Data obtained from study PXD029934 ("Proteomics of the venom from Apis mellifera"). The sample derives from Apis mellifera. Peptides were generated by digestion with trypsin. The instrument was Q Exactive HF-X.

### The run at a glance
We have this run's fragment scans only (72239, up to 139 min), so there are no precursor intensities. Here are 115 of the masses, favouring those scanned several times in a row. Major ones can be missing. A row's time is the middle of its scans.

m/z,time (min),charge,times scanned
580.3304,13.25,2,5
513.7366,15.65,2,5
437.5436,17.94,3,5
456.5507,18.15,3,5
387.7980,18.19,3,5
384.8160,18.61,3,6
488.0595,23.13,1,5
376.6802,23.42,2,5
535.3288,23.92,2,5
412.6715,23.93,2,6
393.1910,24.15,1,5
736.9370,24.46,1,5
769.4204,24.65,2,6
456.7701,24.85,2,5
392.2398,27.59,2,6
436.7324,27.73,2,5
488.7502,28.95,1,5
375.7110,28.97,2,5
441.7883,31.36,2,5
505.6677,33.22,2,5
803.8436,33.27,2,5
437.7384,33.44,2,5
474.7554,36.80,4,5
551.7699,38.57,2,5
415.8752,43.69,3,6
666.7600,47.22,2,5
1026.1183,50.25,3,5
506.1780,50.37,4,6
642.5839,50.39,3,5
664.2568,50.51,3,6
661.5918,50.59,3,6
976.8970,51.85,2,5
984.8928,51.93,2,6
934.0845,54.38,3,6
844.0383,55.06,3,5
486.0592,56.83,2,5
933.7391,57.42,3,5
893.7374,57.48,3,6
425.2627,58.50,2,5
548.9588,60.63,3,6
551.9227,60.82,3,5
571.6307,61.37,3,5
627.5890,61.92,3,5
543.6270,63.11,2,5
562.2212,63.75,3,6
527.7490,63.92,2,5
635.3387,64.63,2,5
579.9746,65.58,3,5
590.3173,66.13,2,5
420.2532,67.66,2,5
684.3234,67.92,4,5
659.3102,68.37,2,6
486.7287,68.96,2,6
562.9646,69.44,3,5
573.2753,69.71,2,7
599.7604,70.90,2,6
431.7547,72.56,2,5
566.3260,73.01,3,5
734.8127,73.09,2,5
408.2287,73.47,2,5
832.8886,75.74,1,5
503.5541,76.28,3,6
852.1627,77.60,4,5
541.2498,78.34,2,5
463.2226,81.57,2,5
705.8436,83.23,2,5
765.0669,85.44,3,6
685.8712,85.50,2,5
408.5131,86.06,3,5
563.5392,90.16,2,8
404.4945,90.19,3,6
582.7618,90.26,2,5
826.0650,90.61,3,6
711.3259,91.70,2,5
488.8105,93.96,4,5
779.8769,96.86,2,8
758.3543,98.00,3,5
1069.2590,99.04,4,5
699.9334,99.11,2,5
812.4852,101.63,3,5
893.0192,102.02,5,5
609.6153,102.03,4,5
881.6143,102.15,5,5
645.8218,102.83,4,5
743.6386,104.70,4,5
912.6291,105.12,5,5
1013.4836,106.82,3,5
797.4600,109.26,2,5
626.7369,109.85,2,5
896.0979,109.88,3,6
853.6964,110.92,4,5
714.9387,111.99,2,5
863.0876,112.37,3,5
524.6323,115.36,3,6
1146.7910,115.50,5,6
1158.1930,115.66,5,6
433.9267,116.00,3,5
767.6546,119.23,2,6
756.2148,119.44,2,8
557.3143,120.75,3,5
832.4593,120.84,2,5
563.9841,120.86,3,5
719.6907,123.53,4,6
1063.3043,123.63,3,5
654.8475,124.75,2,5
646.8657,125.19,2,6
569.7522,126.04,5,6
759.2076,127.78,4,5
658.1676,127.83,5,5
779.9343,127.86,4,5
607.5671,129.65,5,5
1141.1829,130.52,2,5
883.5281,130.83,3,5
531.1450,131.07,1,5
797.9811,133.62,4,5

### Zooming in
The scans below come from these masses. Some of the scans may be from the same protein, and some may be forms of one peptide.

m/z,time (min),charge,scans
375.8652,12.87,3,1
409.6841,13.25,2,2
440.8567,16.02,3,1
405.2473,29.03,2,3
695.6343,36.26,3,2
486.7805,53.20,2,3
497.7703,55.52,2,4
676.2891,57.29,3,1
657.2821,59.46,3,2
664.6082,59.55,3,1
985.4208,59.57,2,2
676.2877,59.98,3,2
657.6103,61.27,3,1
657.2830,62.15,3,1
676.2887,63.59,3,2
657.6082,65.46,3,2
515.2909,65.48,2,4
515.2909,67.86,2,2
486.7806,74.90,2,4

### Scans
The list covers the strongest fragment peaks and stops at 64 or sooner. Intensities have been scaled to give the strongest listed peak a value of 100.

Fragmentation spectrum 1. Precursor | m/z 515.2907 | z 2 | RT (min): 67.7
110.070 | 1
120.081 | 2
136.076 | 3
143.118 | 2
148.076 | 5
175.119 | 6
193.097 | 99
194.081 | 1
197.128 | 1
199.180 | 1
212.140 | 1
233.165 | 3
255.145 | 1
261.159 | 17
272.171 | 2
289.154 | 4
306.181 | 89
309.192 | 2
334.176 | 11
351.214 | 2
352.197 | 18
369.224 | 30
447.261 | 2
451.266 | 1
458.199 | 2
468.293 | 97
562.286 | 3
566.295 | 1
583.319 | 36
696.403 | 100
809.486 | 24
What each peak is: y1 +R at 175.119, y2 +P at 272.171, y3 +P at 369.224, y4 +V at 468.293, y5 +D at 583.319, y6 +I at 696.403, y7 +I at 809.486, b2 +[+57.0215]-YI at 334.176, b3 +I at 447.261, b4 +D at 562.286, y2-NH3 at 255.145, y3-H2O at 351.214, y3-NH3 at 352.197, y4-NH3 at 451.266, y5-NH3 at 566.295, a1 at 193.097, a2 at 306.181, int VP at 197.128, imm(Y) at 136.076
Rank 1: [+57.0215]-YIIDVPPR
Assignment confidence: 0.90

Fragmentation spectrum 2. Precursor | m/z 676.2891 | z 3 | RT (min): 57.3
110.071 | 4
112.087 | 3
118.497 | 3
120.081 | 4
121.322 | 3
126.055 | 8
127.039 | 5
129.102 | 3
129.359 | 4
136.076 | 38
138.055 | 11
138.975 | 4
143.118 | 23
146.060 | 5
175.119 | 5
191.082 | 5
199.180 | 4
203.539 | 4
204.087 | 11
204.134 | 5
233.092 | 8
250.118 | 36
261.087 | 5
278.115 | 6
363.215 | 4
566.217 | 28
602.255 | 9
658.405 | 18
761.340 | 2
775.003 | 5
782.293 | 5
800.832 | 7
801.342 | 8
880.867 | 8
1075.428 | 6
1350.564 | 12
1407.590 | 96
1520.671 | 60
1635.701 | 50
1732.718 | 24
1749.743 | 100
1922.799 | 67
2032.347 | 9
What each peak is: y1 +R at 175.119, y4 +AC[+57.0215]C[+57.0215] at 566.217, y6 +TD at 782.293, y9++ +NH[+57.0215]I at 602.255, y10 +F at 1350.564, y11 +G at 1407.590, y12 +L at 1520.671, y13 +D at 1635.701, y14 +N at 1749.743, b2 +NY at 278.115, y14-NH3 at 1732.718, b2-NH3 at 261.087, a2 at 250.118, imm(H) at 110.071, imm(R-NH3) at 112.087, imm(F) at 120.081, imm(Y) at 136.076
Rank 1: NYNDLGFNH[+57.0215]ITDAC[+57.0215]C[+57.0215]R
Assignment confidence: 0.70

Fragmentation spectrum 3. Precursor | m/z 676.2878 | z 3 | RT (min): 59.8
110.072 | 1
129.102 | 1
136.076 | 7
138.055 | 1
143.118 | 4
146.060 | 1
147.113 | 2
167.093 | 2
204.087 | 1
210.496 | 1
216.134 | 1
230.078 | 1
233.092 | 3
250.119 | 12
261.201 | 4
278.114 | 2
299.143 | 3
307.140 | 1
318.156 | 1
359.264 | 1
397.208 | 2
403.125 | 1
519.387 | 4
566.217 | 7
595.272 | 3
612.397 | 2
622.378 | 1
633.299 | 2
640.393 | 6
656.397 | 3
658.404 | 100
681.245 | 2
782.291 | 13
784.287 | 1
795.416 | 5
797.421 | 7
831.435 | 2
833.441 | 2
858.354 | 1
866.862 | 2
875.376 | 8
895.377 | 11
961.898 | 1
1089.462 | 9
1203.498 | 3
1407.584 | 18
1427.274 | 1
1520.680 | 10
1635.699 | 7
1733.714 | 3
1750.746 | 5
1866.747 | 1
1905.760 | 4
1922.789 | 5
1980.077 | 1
What each peak is: y4 at 566.217, y5 +D at 681.245, y6 +T at 782.291, y7 +I at 895.377, y8 +H[+57.0215] at 1089.462, y9 +N at 1203.498, y11 +GF at 1407.584, y12 +L at 1520.680, y13 +D at 1635.699, y14++ +N at 875.376, b2 +NY at 278.114, y14-NH3++ at 866.862, a2 at 250.119, imm(H) at 110.072, imm(Y) at 136.076
Rank 1: NYNDLGFNH[+57.0215]ITDAC[+57.0215]C[+57.0215]R
Assignment confidence: 0.90

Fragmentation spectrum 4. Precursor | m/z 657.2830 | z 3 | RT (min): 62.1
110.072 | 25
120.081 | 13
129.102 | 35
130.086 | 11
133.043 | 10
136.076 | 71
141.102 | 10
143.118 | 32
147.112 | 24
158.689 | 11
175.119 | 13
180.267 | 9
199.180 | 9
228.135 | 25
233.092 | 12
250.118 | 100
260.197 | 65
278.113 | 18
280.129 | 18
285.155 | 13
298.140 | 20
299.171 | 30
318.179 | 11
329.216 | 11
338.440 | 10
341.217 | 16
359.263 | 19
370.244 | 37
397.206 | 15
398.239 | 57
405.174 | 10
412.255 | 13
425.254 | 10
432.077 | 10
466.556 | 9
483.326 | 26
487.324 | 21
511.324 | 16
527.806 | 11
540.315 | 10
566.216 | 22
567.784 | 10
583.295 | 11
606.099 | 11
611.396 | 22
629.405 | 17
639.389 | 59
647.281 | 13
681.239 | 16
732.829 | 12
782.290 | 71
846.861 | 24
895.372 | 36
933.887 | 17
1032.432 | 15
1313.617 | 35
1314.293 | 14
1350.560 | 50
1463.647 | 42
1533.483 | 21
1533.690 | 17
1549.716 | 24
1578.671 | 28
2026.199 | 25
Compared with scan 3, the neutral mass is about 57.01 Da lighter. Recurring here: scan 3's b2, y4, y5, y6 and y7. Shifted by that mass, divided by the ion's charge: that scan's y8 to 1032.432, y11 to 1350.560, y12 to 1463.647, y13 to 1578.671, y14++ to 846.861.
What each peak is: y1 +R at 175.119, y4 +AC[+57.0215]C[+57.0215] at 566.216, y5 +D at 681.239, y6 +T at 782.290, y7 +I at 895.372, y8 +H at 1032.432, y10++ +FN at 647.281, y11 +G at 1350.560, y12 +L at 1463.647, y13 +D at 1578.671, y14++ +N at 846.861, b2 +NY at 278.113, a2 at 250.118, int LGF at 318.179, imm(H) at 110.072, imm(F) at 120.081, imm(C(cam)) at 133.043, imm(Y) at 136.076
Rank 1: NYNDLGFNHITDAC[+57.0215]C[+57.0215]R
Assignment confidence: 0.99

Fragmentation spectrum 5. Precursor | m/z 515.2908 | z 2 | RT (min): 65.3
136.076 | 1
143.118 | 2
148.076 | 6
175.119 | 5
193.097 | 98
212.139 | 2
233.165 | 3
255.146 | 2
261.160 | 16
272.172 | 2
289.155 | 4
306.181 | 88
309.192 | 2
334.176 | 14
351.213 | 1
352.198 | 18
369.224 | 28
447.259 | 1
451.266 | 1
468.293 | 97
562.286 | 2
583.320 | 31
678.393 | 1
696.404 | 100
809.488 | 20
Same precursor as scan 1, but 2 min earlier. The peaks in common include scan 1's b4, y1, y2, y3, y4, y5, y6 and y7.
What each peak is: y1 +R at 175.119, y2 +P at 272.172, y3 +P at 369.224, y4 +V at 468.293, y5 +D at 583.320, y6 +I at 696.404, y7 +I at 809.488, b2 +[+57.0215]-YI at 334.176, b3 +I at 447.259, b4 +D at 562.286, y2-NH3 at 255.146, y3-H2O at 351.213, y3-NH3 at 352.198, y4-NH3 at 451.266, y6-H2O at 678.393, a1 at 193.097, a2 at 306.181, imm(Y) at 136.076
Rank 1: [+57.0215]-YIIDVPPR
Assignment confidence: 0.85

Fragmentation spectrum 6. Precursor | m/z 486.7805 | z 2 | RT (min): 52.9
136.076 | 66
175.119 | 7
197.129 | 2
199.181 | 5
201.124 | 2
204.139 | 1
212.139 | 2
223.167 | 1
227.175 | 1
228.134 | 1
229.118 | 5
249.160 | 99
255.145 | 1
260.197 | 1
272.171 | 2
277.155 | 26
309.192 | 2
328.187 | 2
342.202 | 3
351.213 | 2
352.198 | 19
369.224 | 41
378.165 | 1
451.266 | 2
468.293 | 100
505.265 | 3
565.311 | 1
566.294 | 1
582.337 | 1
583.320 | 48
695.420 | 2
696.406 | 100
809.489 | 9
Against scan 1, the neutral mass is about 57.02 Da lighter. Recurring here: scan 1's y1, y2, y3, y4, y5, y6 and y7. Moved by the same mass: that scan's b2 to 277.155, b4 to 505.265.
What each peak is: y1 +R at 175.119, y2 +P at 272.171, y3 +P at 369.224, y4 +V at 468.293, y5 +D at 583.320, y6 +I at 696.406, y7 +I at 809.489, b2 +YI at 277.155, b4 +ID at 505.265, y2-NH3 at 255.145, y3-H2O at 351.213, y3-NH3 at 352.198, y4-NH3 at 451.266, y5-H2O at 565.311, y5-NH3 at 566.294, a2 at 249.160, int VP at 197.129, int II-CO at 199.181, int ID-CO at 201.124, int II at 227.175, int ID at 229.118, int IDV at 328.187, int IID at 342.202, imm(Y) at 136.076
Rank 1: YIIDVPPR
Assignment confidence: 0.99

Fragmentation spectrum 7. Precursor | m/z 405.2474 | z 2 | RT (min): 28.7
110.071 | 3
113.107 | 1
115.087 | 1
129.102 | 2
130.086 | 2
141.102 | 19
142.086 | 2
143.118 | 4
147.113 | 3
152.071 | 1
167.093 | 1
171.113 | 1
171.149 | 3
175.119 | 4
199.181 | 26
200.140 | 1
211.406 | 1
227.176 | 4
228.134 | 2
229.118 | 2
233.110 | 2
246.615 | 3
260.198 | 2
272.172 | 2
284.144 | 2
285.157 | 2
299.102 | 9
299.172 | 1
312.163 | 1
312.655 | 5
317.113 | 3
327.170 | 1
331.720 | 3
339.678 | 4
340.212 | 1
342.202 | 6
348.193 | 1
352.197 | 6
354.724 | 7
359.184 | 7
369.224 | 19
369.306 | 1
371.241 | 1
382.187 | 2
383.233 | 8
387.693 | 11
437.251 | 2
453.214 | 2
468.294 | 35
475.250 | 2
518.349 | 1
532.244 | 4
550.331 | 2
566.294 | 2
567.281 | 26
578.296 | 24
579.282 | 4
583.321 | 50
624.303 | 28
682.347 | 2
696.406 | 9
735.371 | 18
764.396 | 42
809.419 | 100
Compared with scan 6, this peptide measures about 163.07 Da lighter. Shared peaks include that scan's y1, y2, y3, y4, y5 and y6. Shifted by that mass: that scan's b4 to 342.202 (b3 here).
What each peak is: y1 +R at 175.119, y2 +P at 272.172, y3 +P at 369.224, y4 +V at 468.294, y5 +D at 583.321, y6 +I at 696.406, b2 +II at 227.176, b3 +D at 342.202, y3-NH3 at 352.197, y5-NH3 at 566.294, a2 at 199.181
Rank 1: IIDVPPR
Assignment confidence: 0.99

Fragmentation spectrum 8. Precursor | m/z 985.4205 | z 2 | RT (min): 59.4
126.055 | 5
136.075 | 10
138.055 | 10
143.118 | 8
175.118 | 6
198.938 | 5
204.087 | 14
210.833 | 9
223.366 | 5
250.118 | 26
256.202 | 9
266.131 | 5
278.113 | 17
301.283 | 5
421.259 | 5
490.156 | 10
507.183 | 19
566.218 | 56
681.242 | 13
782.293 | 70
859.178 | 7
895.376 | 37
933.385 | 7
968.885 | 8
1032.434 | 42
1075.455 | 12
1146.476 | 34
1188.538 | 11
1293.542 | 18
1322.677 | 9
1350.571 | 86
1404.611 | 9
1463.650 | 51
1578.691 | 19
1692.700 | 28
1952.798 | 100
The same neutral mass as scan 4, in a different charge state, but 3 min earlier. The peaks in common include that scan's y4, y5, y6, y7, y8, y11, y12 and y13.
What each peak is: y1 +R at 175.118, y4 +AC[+57.0215]C[+57.0215] at 566.218, y5 +D at 681.242, y6 +T at 782.293, y7 +I at 895.376, y8 +H at 1032.434, y9 +N at 1146.476, y10 +F at 1293.542, y11 +G at 1350.571, y12 +L at 1463.650, y13 +D at 1578.691, y14 +N at 1692.700, b2 +NY at 278.113, b4 +ND at 507.183, b9 at 1075.455, b10 +I at 1188.538, b12 +TD at 1404.611, b4-NH3 at 490.156, a2 at 250.118, imm(Y) at 136.075
Rank 1: NYNDLGFNHITDAC[+57.0215]C[+57.0215]R
Assignment confidence: 0.99

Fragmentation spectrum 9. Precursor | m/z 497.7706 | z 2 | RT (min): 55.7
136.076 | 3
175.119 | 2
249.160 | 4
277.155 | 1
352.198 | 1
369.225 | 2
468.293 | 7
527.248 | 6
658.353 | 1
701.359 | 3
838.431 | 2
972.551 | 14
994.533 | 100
Compared with scan 6, the neutral mass is about 21.98 Da heavier. The peaks in common include that scan's b2, y1, y3 and y4. Moved by the same mass: scan 6's b4 to 527.248.
What each peak is: y1 +R at 175.119, y3 +PP at 369.225, y4 +V at 468.293, b2 +YI at 277.155, b4 +ID[+21.9819] at 527.248, y3-NH3 at 352.198, y6-NH3 at 701.359, a2 at 249.160, parent at 994.533, imm(Y) at 136.076
Rank 1: YIIDVPPR with a sodium ion in place of a proton (+21.982 Da) (unlocalised)
Assignment confidence: 0.90

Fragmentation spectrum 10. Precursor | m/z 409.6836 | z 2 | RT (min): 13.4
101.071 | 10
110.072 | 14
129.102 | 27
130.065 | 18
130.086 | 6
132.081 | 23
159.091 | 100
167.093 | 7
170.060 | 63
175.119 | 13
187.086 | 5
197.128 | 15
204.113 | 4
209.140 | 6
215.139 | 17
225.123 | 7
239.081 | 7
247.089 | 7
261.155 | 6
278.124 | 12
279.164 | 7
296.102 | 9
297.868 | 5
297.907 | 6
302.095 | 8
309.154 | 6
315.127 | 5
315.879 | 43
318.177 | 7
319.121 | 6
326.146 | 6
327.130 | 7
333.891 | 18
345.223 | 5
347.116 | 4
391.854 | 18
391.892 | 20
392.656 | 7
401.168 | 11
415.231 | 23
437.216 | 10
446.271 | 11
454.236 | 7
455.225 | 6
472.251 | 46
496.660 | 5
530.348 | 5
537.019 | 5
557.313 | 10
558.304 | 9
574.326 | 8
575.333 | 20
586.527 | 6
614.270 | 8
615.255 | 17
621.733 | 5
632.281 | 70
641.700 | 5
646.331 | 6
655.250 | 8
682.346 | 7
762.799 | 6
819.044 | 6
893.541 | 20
What each peak is: y2 +NK at 261.155, y3 +G at 318.177, y4 +P at 415.231, y5 +G at 472.251, y6 +C[+57.0215] at 632.281, b2 +WC[+57.0215] at 347.116, y1-H2O at 129.102, y1-NH3 at 130.086, y5-NH3 at 455.225, y6-NH3 at 615.255, a2 at 319.121, parent-NH3++ at 401.168, int GPGN at 326.146, imm(W) at 159.091
Rank 1: WC[+57.0215]GPGNK
Assignment confidence: 0.99

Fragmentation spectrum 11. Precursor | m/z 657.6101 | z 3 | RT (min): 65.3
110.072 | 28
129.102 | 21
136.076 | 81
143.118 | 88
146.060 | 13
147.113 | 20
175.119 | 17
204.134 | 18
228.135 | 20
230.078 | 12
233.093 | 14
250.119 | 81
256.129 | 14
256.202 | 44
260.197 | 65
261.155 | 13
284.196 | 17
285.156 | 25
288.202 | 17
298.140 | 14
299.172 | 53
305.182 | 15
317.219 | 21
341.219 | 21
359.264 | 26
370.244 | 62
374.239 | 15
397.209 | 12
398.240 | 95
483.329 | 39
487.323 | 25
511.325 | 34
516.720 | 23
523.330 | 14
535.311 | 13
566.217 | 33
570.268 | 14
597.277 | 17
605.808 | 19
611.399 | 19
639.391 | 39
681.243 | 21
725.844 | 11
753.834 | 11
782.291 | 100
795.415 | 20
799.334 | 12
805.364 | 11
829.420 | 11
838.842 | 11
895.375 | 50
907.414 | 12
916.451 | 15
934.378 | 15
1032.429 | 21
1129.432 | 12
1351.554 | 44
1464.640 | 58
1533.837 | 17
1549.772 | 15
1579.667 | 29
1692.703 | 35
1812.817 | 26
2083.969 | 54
Relative to scan 4, this peptide measures about 0.98 Da heavier. Recurring here: scan 4's y1, y4, y5, y6, y7 and y8. Moved by the same mass: that scan's y11 to 1351.554, y12 to 1464.640, y13 to 1579.667.
What each peak is: y1 +R at 175.119, y4 +AC[+57.0215]C[+57.0215] at 566.217, y5 +D at 681.243, y6 +T at 782.291, y7 +I at 895.375, y8 +H at 1032.429, y8++ at 516.720, y11 +GFN[+0.9840] at 1351.554, y12 +L at 1464.640, y13 +D at 1579.667, y14-NH3++ at 838.842, a2 at 250.119, imm(H) at 110.072, imm(Y) at 136.076
Rank 1: NYNDLGFN[+0.9840]HITDAC[+57.0215]C[+57.0215]R
Assignment confidence: 0.75
Next best: N[+0.9840]YNDLGFNHITDAC[+57.0215]C[+57.0215]R (prob. 0.05); NYN[+0.9840]DLGFNHITDAC[+57.0215]C[+57.0215]R (prob. 0.05)

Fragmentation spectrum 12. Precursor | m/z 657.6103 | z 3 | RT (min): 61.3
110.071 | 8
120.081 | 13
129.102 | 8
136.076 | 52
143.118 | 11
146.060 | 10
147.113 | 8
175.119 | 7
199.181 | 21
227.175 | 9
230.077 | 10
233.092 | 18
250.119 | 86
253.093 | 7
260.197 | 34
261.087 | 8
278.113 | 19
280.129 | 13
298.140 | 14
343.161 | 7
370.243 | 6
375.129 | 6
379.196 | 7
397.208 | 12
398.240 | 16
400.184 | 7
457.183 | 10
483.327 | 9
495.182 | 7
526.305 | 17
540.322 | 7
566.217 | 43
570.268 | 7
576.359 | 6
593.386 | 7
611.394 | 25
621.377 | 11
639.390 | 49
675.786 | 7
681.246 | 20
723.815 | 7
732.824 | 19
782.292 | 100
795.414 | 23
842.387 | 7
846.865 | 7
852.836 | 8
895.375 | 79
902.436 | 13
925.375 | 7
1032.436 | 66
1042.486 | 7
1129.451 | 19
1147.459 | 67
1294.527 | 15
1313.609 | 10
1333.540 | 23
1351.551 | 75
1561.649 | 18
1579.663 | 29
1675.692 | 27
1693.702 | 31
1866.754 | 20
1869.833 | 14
Compared with scan 4, this peptide measures about 0.98 Da heavier. Shared peaks include scan 4's b2, y1, y4, y5, y6, y7 and y8. Moved by the same mass: that scan's y11 to 1351.551, y13 to 1579.663.
What each peak is: y1 +R at 175.119, y3 +C[+57.0215]C[+57.0215] at 495.182, y4 +A at 566.217, y5 +D at 681.246, y6 +T at 782.292, y7 +I at 895.375, y8 +H at 1032.436, y9 +N[+0.9840] at 1147.459, y10 +F at 1294.527, y11 +G at 1351.551, y12++ +L at 732.824, y13 +D at 1579.663, y14 +N at 1693.702, b2 +NY at 278.113, y9-H2O at 1129.451, y11-H2O at 1333.540, y12-H2O++ at 723.815, y13-H2O at 1561.649, y14-H2O at 1675.692, b2-NH3 at 261.087, b3-NH3 at 375.129, a2 at 250.119, int ND at 230.077, int N[+0.9840]H at 253.093, int NDL at 343.161, int NDLG at 400.184, int GFN[+0.9840]H at 457.183, imm(H) at 110.071, imm(F) at 120.081, imm(Y) at 136.076
Rank 1: NYNDLGFN[+0.9840]HITDAC[+57.0215]C[+57.0215]R
Assignment confidence: 0.98

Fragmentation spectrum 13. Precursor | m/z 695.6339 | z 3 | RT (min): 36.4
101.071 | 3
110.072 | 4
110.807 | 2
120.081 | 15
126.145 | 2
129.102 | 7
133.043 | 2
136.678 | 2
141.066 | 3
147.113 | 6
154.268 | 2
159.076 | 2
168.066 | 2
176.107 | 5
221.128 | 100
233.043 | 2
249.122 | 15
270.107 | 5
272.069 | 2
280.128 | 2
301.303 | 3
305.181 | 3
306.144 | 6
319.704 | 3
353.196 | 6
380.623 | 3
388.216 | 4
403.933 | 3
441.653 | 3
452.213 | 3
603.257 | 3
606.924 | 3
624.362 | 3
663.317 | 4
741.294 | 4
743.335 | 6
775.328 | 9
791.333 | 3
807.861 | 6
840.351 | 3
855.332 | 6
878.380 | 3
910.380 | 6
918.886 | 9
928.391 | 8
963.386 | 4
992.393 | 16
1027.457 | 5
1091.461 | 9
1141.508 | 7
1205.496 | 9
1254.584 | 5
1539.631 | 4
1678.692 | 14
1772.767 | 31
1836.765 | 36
What each peak is: y1 +K at 147.113, y3 +GT at 305.181, y4 +M[+15.9949] at 452.213, y6 +C[+57.0215]E at 741.294, y7 +N at 855.332, y8 +H at 992.393, y9 +V at 1091.461, y10 +N at 1205.496, y10++ at 603.257, y13++ +C[+57.0215]AL at 775.328, y14 +E at 1678.692, y16 +GT at 1836.765, y16++ at 918.886, b2 +TF at 249.122, b3 +G at 306.144, y1-H2O at 129.102, y4-CH4SO at 388.216, y7-CH4SO at 791.333, y8-CH4SO at 928.391, y9-CH4SO at 1027.457, y10-CH4SO at 1141.508, y11-CH4SO at 1254.584, y13-CH4SO++ at 743.335, y16-CH4SO at 1772.767, a2 at 221.128, int GT-H2O at 141.066, int GT at 159.076, imm(H) at 110.072, imm(F) at 120.081, imm(C(cam)) at 133.043
Rank 1: TFGTEC[+57.0215]ALNVHNC[+57.0215]EM[+15.9949]GTK
Assignment confidence: 0.99

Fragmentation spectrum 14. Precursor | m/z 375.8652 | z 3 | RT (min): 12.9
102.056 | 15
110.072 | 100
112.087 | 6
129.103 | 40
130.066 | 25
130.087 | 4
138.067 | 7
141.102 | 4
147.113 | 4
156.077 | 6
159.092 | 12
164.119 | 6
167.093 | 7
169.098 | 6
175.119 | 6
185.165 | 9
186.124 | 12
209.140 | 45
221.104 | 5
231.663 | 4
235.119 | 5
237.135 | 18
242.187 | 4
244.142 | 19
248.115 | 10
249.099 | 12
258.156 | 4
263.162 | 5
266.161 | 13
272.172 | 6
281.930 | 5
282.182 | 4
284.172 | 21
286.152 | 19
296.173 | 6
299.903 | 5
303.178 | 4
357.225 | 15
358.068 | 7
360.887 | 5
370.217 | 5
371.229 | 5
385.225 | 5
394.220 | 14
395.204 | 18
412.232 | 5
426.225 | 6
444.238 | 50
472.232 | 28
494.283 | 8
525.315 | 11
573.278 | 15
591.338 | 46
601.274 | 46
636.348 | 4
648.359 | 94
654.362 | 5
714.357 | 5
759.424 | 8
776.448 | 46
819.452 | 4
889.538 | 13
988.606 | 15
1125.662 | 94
What each peak is: y1 +K at 147.113, y2 +H at 284.172, y3 +Q at 412.232, y4 +I at 525.315, y4++ at 263.162, y5 +E at 654.362, b2 +RE at 286.152, b3 +W at 472.232, b4 +E at 601.274, b5 +I at 714.357, y1-H2O at 129.103, y1-NH3 at 130.087, y2-H2O at 266.161, y3-H2O at 394.220, y3-NH3 at 395.204, y5-H2O at 636.348, a2 at 258.156, a3 at 444.238, a4 at 573.278, imm(E) at 102.056, imm(H) at 110.072, imm(R-NH3) at 112.087, imm(W) at 159.092
Rank 1: REWEIQHK
Assignment confidence: 0.99

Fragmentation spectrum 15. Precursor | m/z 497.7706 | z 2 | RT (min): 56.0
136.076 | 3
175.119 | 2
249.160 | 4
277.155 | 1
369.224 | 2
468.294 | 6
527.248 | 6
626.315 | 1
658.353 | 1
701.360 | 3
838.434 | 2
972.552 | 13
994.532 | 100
The same precursor as scan 9 and at about the same time. Recurring here: scan 9's b2, b4, y1, y3 and y4.
What each peak is: y1 +R at 175.119, y3 +PP at 369.224, y4 +V at 468.294, b2 +YI at 277.155, b4 +ID[+21.9819] at 527.248, b5 +V at 626.315, y6-NH3 at 701.360, a2 at 249.160, parent at 994.532, imm(Y) at 136.076
Rank 1: YIIDVPPR with a sodium ion in place of a proton (+21.982 Da); the site is not settled
Assignment confidence: 0.90

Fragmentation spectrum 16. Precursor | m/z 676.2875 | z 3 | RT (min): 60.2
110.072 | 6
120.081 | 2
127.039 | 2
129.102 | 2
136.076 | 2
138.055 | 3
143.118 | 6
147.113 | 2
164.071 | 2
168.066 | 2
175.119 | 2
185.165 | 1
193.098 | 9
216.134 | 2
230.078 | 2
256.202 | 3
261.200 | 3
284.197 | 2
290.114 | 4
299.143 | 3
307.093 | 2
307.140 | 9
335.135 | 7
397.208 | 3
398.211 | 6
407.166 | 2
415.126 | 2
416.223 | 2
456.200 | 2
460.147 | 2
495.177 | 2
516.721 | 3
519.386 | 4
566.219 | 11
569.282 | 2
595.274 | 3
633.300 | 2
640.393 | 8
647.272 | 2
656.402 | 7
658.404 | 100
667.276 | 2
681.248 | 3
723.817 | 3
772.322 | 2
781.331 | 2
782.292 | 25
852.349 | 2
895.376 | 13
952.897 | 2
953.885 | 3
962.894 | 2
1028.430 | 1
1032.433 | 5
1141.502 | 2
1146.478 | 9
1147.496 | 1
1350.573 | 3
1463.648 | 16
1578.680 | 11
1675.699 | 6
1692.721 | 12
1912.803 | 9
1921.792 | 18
The same precursor as scan 3 and at about the same time. A modification may sit on another residue here, which would move the fragments between the two sites. Shared peaks include that scan's y4, y5, y6 and y7.
What each peak is: y1 +R at 175.119, y3 +C[+57.0215]C[+57.0215] at 495.177, y4 +A at 566.219, y5 +D at 681.248, y6 +T at 782.292, y7 +I at 895.376, y8 +H at 1032.433, y8++ at 516.721, y9 +N at 1146.478, y10++ +F at 647.272, y11 +G at 1350.573, y12 +L at 1463.648, y13 +D at 1578.680, b2 +[+57.0215]-NY at 335.135, b14 at 1692.721, y11-NH3++ at 667.276, y12-NH3++ at 723.817, y13-NH3++ at 781.331, b14-NH3 at 1675.699, a2 at 307.140, int GFNH at 456.200, imm(H) at 110.072, imm(F) at 120.081, imm(Y) at 136.076
Rank 1: [+57.0215]-NYNDLGFNHITDAC[+57.0215]C[+57.0215]R
Assignment confidence: 0.70

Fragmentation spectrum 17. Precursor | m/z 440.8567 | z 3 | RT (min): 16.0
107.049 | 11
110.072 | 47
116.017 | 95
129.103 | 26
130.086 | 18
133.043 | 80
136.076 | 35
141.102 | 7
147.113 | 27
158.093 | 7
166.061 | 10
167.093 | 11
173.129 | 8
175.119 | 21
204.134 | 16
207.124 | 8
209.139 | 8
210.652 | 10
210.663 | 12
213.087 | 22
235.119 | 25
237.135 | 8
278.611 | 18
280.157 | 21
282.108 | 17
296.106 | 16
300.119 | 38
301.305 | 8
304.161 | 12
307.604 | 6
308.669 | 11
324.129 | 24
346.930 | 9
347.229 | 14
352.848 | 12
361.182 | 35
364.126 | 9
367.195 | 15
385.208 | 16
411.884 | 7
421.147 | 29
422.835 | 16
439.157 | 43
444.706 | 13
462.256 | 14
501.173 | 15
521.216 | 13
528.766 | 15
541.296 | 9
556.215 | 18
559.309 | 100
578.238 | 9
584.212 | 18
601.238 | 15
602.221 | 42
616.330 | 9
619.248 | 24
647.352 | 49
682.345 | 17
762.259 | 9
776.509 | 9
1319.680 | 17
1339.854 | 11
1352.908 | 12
What each peak is: y1 +K at 147.113, y3 +SI at 347.229, y4 +D at 462.256, y5 +P at 559.309, y5++ at 280.157, b2 +[+57.0215]-EH at 324.129, b3 +D at 439.157, b4 +Y at 602.221, y1-H2O at 129.103, y1-NH3 at 130.086, y5-H2O at 541.296, b3-H2O at 421.147, b4-H2O at 584.212, int PDS-H2O at 282.108, int PDS at 300.119, imm(H) at 110.072, imm(C(cam)) at 133.043, imm(Y) at 136.076
Rank 1: [+57.0215]-EHDYC[+57.0215]PDSIK
Assignment confidence: 0.30
Next best: EH[+57.0215]DYC[+57.0215]PDSIK (prob. 0.30); E[+57.0215]HDYC[+57.0215]PDSIK (prob. 0.15)

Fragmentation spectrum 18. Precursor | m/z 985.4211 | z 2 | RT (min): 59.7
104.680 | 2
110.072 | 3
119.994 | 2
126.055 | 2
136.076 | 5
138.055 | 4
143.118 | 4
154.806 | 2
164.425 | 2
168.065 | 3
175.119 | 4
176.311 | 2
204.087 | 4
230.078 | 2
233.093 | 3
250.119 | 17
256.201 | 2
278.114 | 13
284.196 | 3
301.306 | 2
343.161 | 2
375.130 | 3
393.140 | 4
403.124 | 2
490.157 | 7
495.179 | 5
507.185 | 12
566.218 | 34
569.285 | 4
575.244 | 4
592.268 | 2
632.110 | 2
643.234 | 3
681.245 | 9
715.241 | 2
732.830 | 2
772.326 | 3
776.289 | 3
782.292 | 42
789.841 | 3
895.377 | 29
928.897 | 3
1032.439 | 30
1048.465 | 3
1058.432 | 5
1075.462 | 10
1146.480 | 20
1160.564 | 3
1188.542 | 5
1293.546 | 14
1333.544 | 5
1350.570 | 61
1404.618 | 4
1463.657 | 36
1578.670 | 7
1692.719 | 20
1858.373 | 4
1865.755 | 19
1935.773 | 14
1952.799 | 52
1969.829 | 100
The same neutral mass as scan 4, at another charge, but 2 min earlier. The peaks in common include that scan's y4, y5, y6, y7, y8, y11, y12 and y13.
What each peak is: y1 +R at 175.119, y3 +C[+57.0215]C[+57.0215] at 495.179, y4 +A at 566.218, y5 +D at 681.245, y6 +T at 782.292, y7 +I at 895.377, y8 +H at 1032.439, y9 +N at 1146.480, y10 +F at 1293.546, y11 +G at 1350.570, y12 +L at 1463.657, y13 +D at 1578.670, y13++ at 789.841, y14 +N at 1692.719, b2 +NY at 278.114, b4 +ND at 507.185, b9 at 1075.462, b10 +I at 1188.542, b12 +TD at 1404.618, y11-NH3 at 1333.544, b3-NH3 at 375.130, b4-NH3 at 490.157, b9-NH3 at 1058.432, a2 at 250.119, parent at 1969.829, int ND at 230.078, int NDL at 343.161, int YND at 393.140, imm(H) at 110.072, imm(Y) at 136.076
Rank 1: NYNDLGFNHITDAC[+57.0215]C[+57.0215]R
Assignment confidence: 0.99

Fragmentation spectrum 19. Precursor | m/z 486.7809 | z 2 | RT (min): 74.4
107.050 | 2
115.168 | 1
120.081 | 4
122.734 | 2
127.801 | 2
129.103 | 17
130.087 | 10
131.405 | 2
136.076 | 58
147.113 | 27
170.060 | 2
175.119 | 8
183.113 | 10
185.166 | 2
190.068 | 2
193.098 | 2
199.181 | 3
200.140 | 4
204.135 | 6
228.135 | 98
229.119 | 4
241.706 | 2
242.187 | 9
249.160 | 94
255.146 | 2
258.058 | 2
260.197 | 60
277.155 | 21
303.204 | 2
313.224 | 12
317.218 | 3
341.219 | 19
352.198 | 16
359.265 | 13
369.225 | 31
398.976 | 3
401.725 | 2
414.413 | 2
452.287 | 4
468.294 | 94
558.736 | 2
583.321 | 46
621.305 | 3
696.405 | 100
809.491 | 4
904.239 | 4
The same precursor as scan 6, but 22 min later. Recurring here: scan 6's b2, y1, y3, y4, y5, y6 and y7.
What each peak is: y1 +R at 175.119, y3 +PP at 369.225, y4 +V at 468.294, y5 +D at 583.321, y6 +I at 696.405, y7 +I at 809.491, b2 +YI at 277.155, y2-NH3 at 255.146, y3-NH3 at 352.198, a2 at 249.160, int ID at 229.119, imm(Y) at 136.076
Rank 1: YIIDVPPR
Assignment confidence: 0.99

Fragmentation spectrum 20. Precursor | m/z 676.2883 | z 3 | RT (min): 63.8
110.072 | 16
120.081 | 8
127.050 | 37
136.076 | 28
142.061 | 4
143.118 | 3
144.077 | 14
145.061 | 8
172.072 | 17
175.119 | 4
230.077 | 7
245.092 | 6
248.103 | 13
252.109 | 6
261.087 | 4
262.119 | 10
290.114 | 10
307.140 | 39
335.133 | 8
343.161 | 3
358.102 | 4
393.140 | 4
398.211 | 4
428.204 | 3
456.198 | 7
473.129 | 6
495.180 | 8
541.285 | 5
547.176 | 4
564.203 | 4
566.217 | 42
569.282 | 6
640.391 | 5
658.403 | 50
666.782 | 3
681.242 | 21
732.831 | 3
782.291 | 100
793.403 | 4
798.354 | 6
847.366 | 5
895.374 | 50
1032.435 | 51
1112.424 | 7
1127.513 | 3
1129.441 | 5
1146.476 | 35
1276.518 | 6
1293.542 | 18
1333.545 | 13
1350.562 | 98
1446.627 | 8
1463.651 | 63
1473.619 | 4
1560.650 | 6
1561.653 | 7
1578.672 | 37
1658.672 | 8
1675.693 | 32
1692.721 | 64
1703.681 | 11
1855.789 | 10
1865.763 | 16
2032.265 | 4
The same precursor as scan 3, but 4 min later. A modification may sit on another residue here, which would move the fragments between the two sites. Shared peaks include that scan's y4, y5, y6 and y7.
What each peak is: y1 +R at 175.119, y3 +C[+57.0215]C[+57.0215] at 495.180, y4 +A at 566.217, y5 +D at 681.242, y6 +T at 782.291, y7 +I at 895.374, y8 +H at 1032.435, y9 +N at 1146.476, y10 +F at 1293.542, y11 +G at 1350.562, y12 +L at 1463.651, y13 +D at 1578.672, y15 +YN at 1855.789, b1 +[+57.0215]-N at 172.072, b2 +Y at 335.133, b4 +ND at 564.203, y9-NH3 at 1129.441, y10-NH3 at 1276.518, y11-NH3 at 1333.545, y11-H2O++ at 666.782, y12-NH3 at 1446.627, y13-NH3 at 1561.653, b4-NH3 at 547.176, a1 at 144.077, a2 at 307.140, int ND at 230.077, int NH at 252.109, int FN at 262.119, int NDL at 343.161, int YND at 393.140, int GFNH at 456.198, imm(H) at 110.072, imm(F) at 120.081, imm(Y) at 136.076
Rank 1: [+57.0215]-NYNDLGFNHITDAC[+57.0215]C[+57.0215]R
Assignment confidence: 0.85

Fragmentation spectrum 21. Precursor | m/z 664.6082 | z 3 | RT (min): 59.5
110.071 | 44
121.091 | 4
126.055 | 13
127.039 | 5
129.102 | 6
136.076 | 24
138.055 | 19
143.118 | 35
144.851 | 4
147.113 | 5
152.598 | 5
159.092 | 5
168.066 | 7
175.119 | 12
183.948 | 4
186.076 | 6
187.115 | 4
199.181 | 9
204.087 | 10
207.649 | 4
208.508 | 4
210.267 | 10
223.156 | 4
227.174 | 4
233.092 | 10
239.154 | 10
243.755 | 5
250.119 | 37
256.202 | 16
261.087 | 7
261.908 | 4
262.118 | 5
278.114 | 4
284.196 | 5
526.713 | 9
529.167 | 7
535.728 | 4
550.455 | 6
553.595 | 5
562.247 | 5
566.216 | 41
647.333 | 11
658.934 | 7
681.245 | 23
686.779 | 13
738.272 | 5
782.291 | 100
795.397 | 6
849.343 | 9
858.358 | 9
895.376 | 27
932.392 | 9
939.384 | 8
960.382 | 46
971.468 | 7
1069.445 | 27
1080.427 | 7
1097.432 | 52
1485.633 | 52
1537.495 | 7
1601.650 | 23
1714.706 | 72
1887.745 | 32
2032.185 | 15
Against scan 18, this peptide measures about 21.98 Da heavier. Recurring here: scan 18's b2, y1, y4, y5, y6 and y7. Shifted by that mass: scan 18's b4 to 529.167, b9 to 1097.432, y14 to 1714.706.
What each peak is: y1 +R at 175.119, y4 +AC[+57.0215]C[+57.0215] at 566.216, y5 +D at 681.245, y6 +T at 782.291, y7 +I at 895.376, y14 at 1714.706, y15++ +Y at 939.384, b2 +NY at 278.114, b4 +ND[+21.9819] at 529.167, b8 at 960.382, b9 +H at 1097.432, y14-NH3++ at 849.343, b2-NH3 at 261.087, a2 at 250.119, a8 at 932.392, a9 at 1069.445, parent-NH3+++ at 658.934, int FN at 262.118, imm(H) at 110.071, imm(Y) at 136.076
Rank 1: NYNDLGFNHITDAC[+57.0215]C[+57.0215]R and a sodium ion in place of a proton (+21.982 Da), position not fixed by the fragments
Assignment confidence: 0.90

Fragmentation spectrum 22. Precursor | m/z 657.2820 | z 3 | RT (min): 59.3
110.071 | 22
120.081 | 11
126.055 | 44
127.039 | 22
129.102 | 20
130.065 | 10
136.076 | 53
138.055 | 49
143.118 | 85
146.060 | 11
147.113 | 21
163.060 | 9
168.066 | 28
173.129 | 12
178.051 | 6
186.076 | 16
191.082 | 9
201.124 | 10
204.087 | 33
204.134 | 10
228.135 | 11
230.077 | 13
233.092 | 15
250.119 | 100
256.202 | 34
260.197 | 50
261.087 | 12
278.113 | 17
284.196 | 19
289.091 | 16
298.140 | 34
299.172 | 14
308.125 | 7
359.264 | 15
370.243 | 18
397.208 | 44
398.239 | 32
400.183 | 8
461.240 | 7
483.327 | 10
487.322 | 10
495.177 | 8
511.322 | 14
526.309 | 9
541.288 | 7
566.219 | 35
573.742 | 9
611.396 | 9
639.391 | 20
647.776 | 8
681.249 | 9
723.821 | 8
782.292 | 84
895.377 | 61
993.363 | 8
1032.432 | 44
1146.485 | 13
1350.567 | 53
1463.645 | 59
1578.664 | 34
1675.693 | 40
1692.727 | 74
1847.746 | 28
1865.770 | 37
The same neutral mass as scan 8, at another charge and at about the same time. Recurring here: scan 8's y6, y7, y8, y9, y11, y12, y13 and y14.
What each peak is: y3 +C[+57.0215]C[+57.0215]R at 495.177, y4 +A at 566.219, y5 +D at 681.249, y6 +T at 782.292, y7 +I at 895.377, y8 +H at 1032.432, y9 +N at 1146.485, y9++ at 573.742, y11 +GF at 1350.567, y12 +L at 1463.645, y13 +D at 1578.664, y14 +N at 1692.727, b2 +NY at 278.113, y12-NH3++ at 723.821, y14-NH3 at 1675.693, b2-NH3 at 261.087, a2 at 250.119, int ND at 230.077, int NDLG at 400.183, imm(H) at 110.071, imm(F) at 120.081, imm(Y) at 136.076
Rank 1: NYNDLGFNHITDAC[+57.0215]C[+57.0215]R
Assignment confidence: 0.99

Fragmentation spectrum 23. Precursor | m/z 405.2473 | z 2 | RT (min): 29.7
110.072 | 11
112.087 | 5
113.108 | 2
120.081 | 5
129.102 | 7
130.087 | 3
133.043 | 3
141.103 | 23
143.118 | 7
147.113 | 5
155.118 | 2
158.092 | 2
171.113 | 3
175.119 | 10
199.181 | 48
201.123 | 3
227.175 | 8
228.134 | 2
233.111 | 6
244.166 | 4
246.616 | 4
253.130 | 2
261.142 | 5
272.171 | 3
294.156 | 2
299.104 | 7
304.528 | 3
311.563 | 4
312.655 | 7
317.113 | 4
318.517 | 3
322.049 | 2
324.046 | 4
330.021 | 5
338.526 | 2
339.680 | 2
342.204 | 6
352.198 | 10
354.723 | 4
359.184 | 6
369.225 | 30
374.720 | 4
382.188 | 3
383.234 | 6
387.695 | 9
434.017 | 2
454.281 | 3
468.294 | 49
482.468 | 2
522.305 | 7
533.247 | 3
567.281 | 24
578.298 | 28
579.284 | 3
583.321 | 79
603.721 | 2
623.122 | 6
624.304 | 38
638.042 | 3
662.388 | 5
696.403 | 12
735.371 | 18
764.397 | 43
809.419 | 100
The same precursor as scan 7. The peaks in common include that scan's b2, b3, y1, y2, y3, y4, y5 and y6.
What each peak is: y1 +R at 175.119, y2 +P at 272.171, y3 +P at 369.225, y4 +V at 468.294, y5 +D at 583.321, y6 +I at 696.403, b2 +II at 227.175, b3 +D at 342.204, y1-NH3 at 158.092, y3-NH3 at 352.198, a2 at 199.181, imm(R-NH3) at 112.087
Rank 1: IIDVPPR
Assignment confidence: 0.99

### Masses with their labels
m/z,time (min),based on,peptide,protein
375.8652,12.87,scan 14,REWEIQHK,Phospholipase A2 (A0A7M7LKE8)
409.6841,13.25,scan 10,WC[+57.0215]GPGNK,Phospholipase A2 (A0A7M7LKE8)
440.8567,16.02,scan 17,[+57.0215]-EHDYC[+57.0215]PDSIK (only a guess),"Phospholipase A2 (A0A7M7LKE8), if the peptide is right"
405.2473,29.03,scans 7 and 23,IIDVPPR,Secapin-2 (I1VC85)
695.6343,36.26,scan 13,TFGTEC[+57.0215]ALNVHNC[+57.0215]EM[+15.9949]GTK,Uncharacterized protein LOC102656354 (A0A7M7IJL8)
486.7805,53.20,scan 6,YIIDVPPR,Secapin-2 (I1VC85)
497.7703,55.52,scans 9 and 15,YIIDVPPR with a sodium ion in place of a proton (+21.982 Da); the site is not settled,Secapin-2 (I1VC85)
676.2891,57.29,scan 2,NYNDLGFNH[+57.0215]ITDAC[+57.0215]C[+57.0215]R (uncertain),"Phospholipase A2 (A0A7M7LKE8), if the peptide is right"
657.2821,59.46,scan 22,NYNDLGFNHITDAC[+57.0215]C[+57.0215]R,Phospholipase A2 (A0A7M7LKE8)
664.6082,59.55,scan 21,NYNDLGFNHITDAC[+57.0215]C[+57.0215]R with a sodium ion in place of a proton (+21.982 Da) (unlocalised),Phospholipase A2 (A0A7M7LKE8)
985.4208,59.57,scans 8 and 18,NYNDLGFNHITDAC[+57.0215]C[+57.0215]R,Phospholipase A2 (A0A7M7LKE8)
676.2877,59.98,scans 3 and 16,NYNDLGFNH[+57.0215]ITDAC[+57.0215]C[+57.0215]R,Phospholipase A2 (A0A7M7LKE8)
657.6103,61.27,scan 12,NYNDLGFN[+0.9840]HITDAC[+57.0215]C[+57.0215]R,Phospholipase A2 (A0A7M7LKE8)
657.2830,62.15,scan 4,NYNDLGFNHITDAC[+57.0215]C[+57.0215]R,Phospholipase A2 (A0A7M7LKE8)
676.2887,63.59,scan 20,[+57.0215]-NYNDLGFNHITDAC[+57.0215]C[+57.0215]R,Phospholipase A2 (A0A7M7LKE8)
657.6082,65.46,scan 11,NYNDLGFN[+0.9840]HITDAC[+57.0215]C[+57.0215]R (site uncertain),Phospholipase A2 (A0A7M7LKE8)
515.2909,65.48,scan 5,[+57.0215]-YIIDVPPR,Secapin-2 (I1VC85)
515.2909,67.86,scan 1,[+57.0215]-YIIDVPPR,Secapin-2 (I1VC85)
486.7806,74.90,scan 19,YIIDVPPR,Secapin-2 (I1VC85)

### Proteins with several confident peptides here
- Scans 1, 5, 6, 7, 9, 15, 19 and 23: 2 peptides of Secapin-2 (I1VC85). These scans cover residues 53-60 of its 77 residues.
- Scans 3, 4, 8, 10, 11, 12, 14, 18, 20, 21 and 22: 3 peptides of Phospholipase A2 (LOC724436, A0A7M7LKE8). These scans cover residues 21-28, 47-53 and 56-71 of its 173 residues. Scans 2, 16 and 17 may belong here too.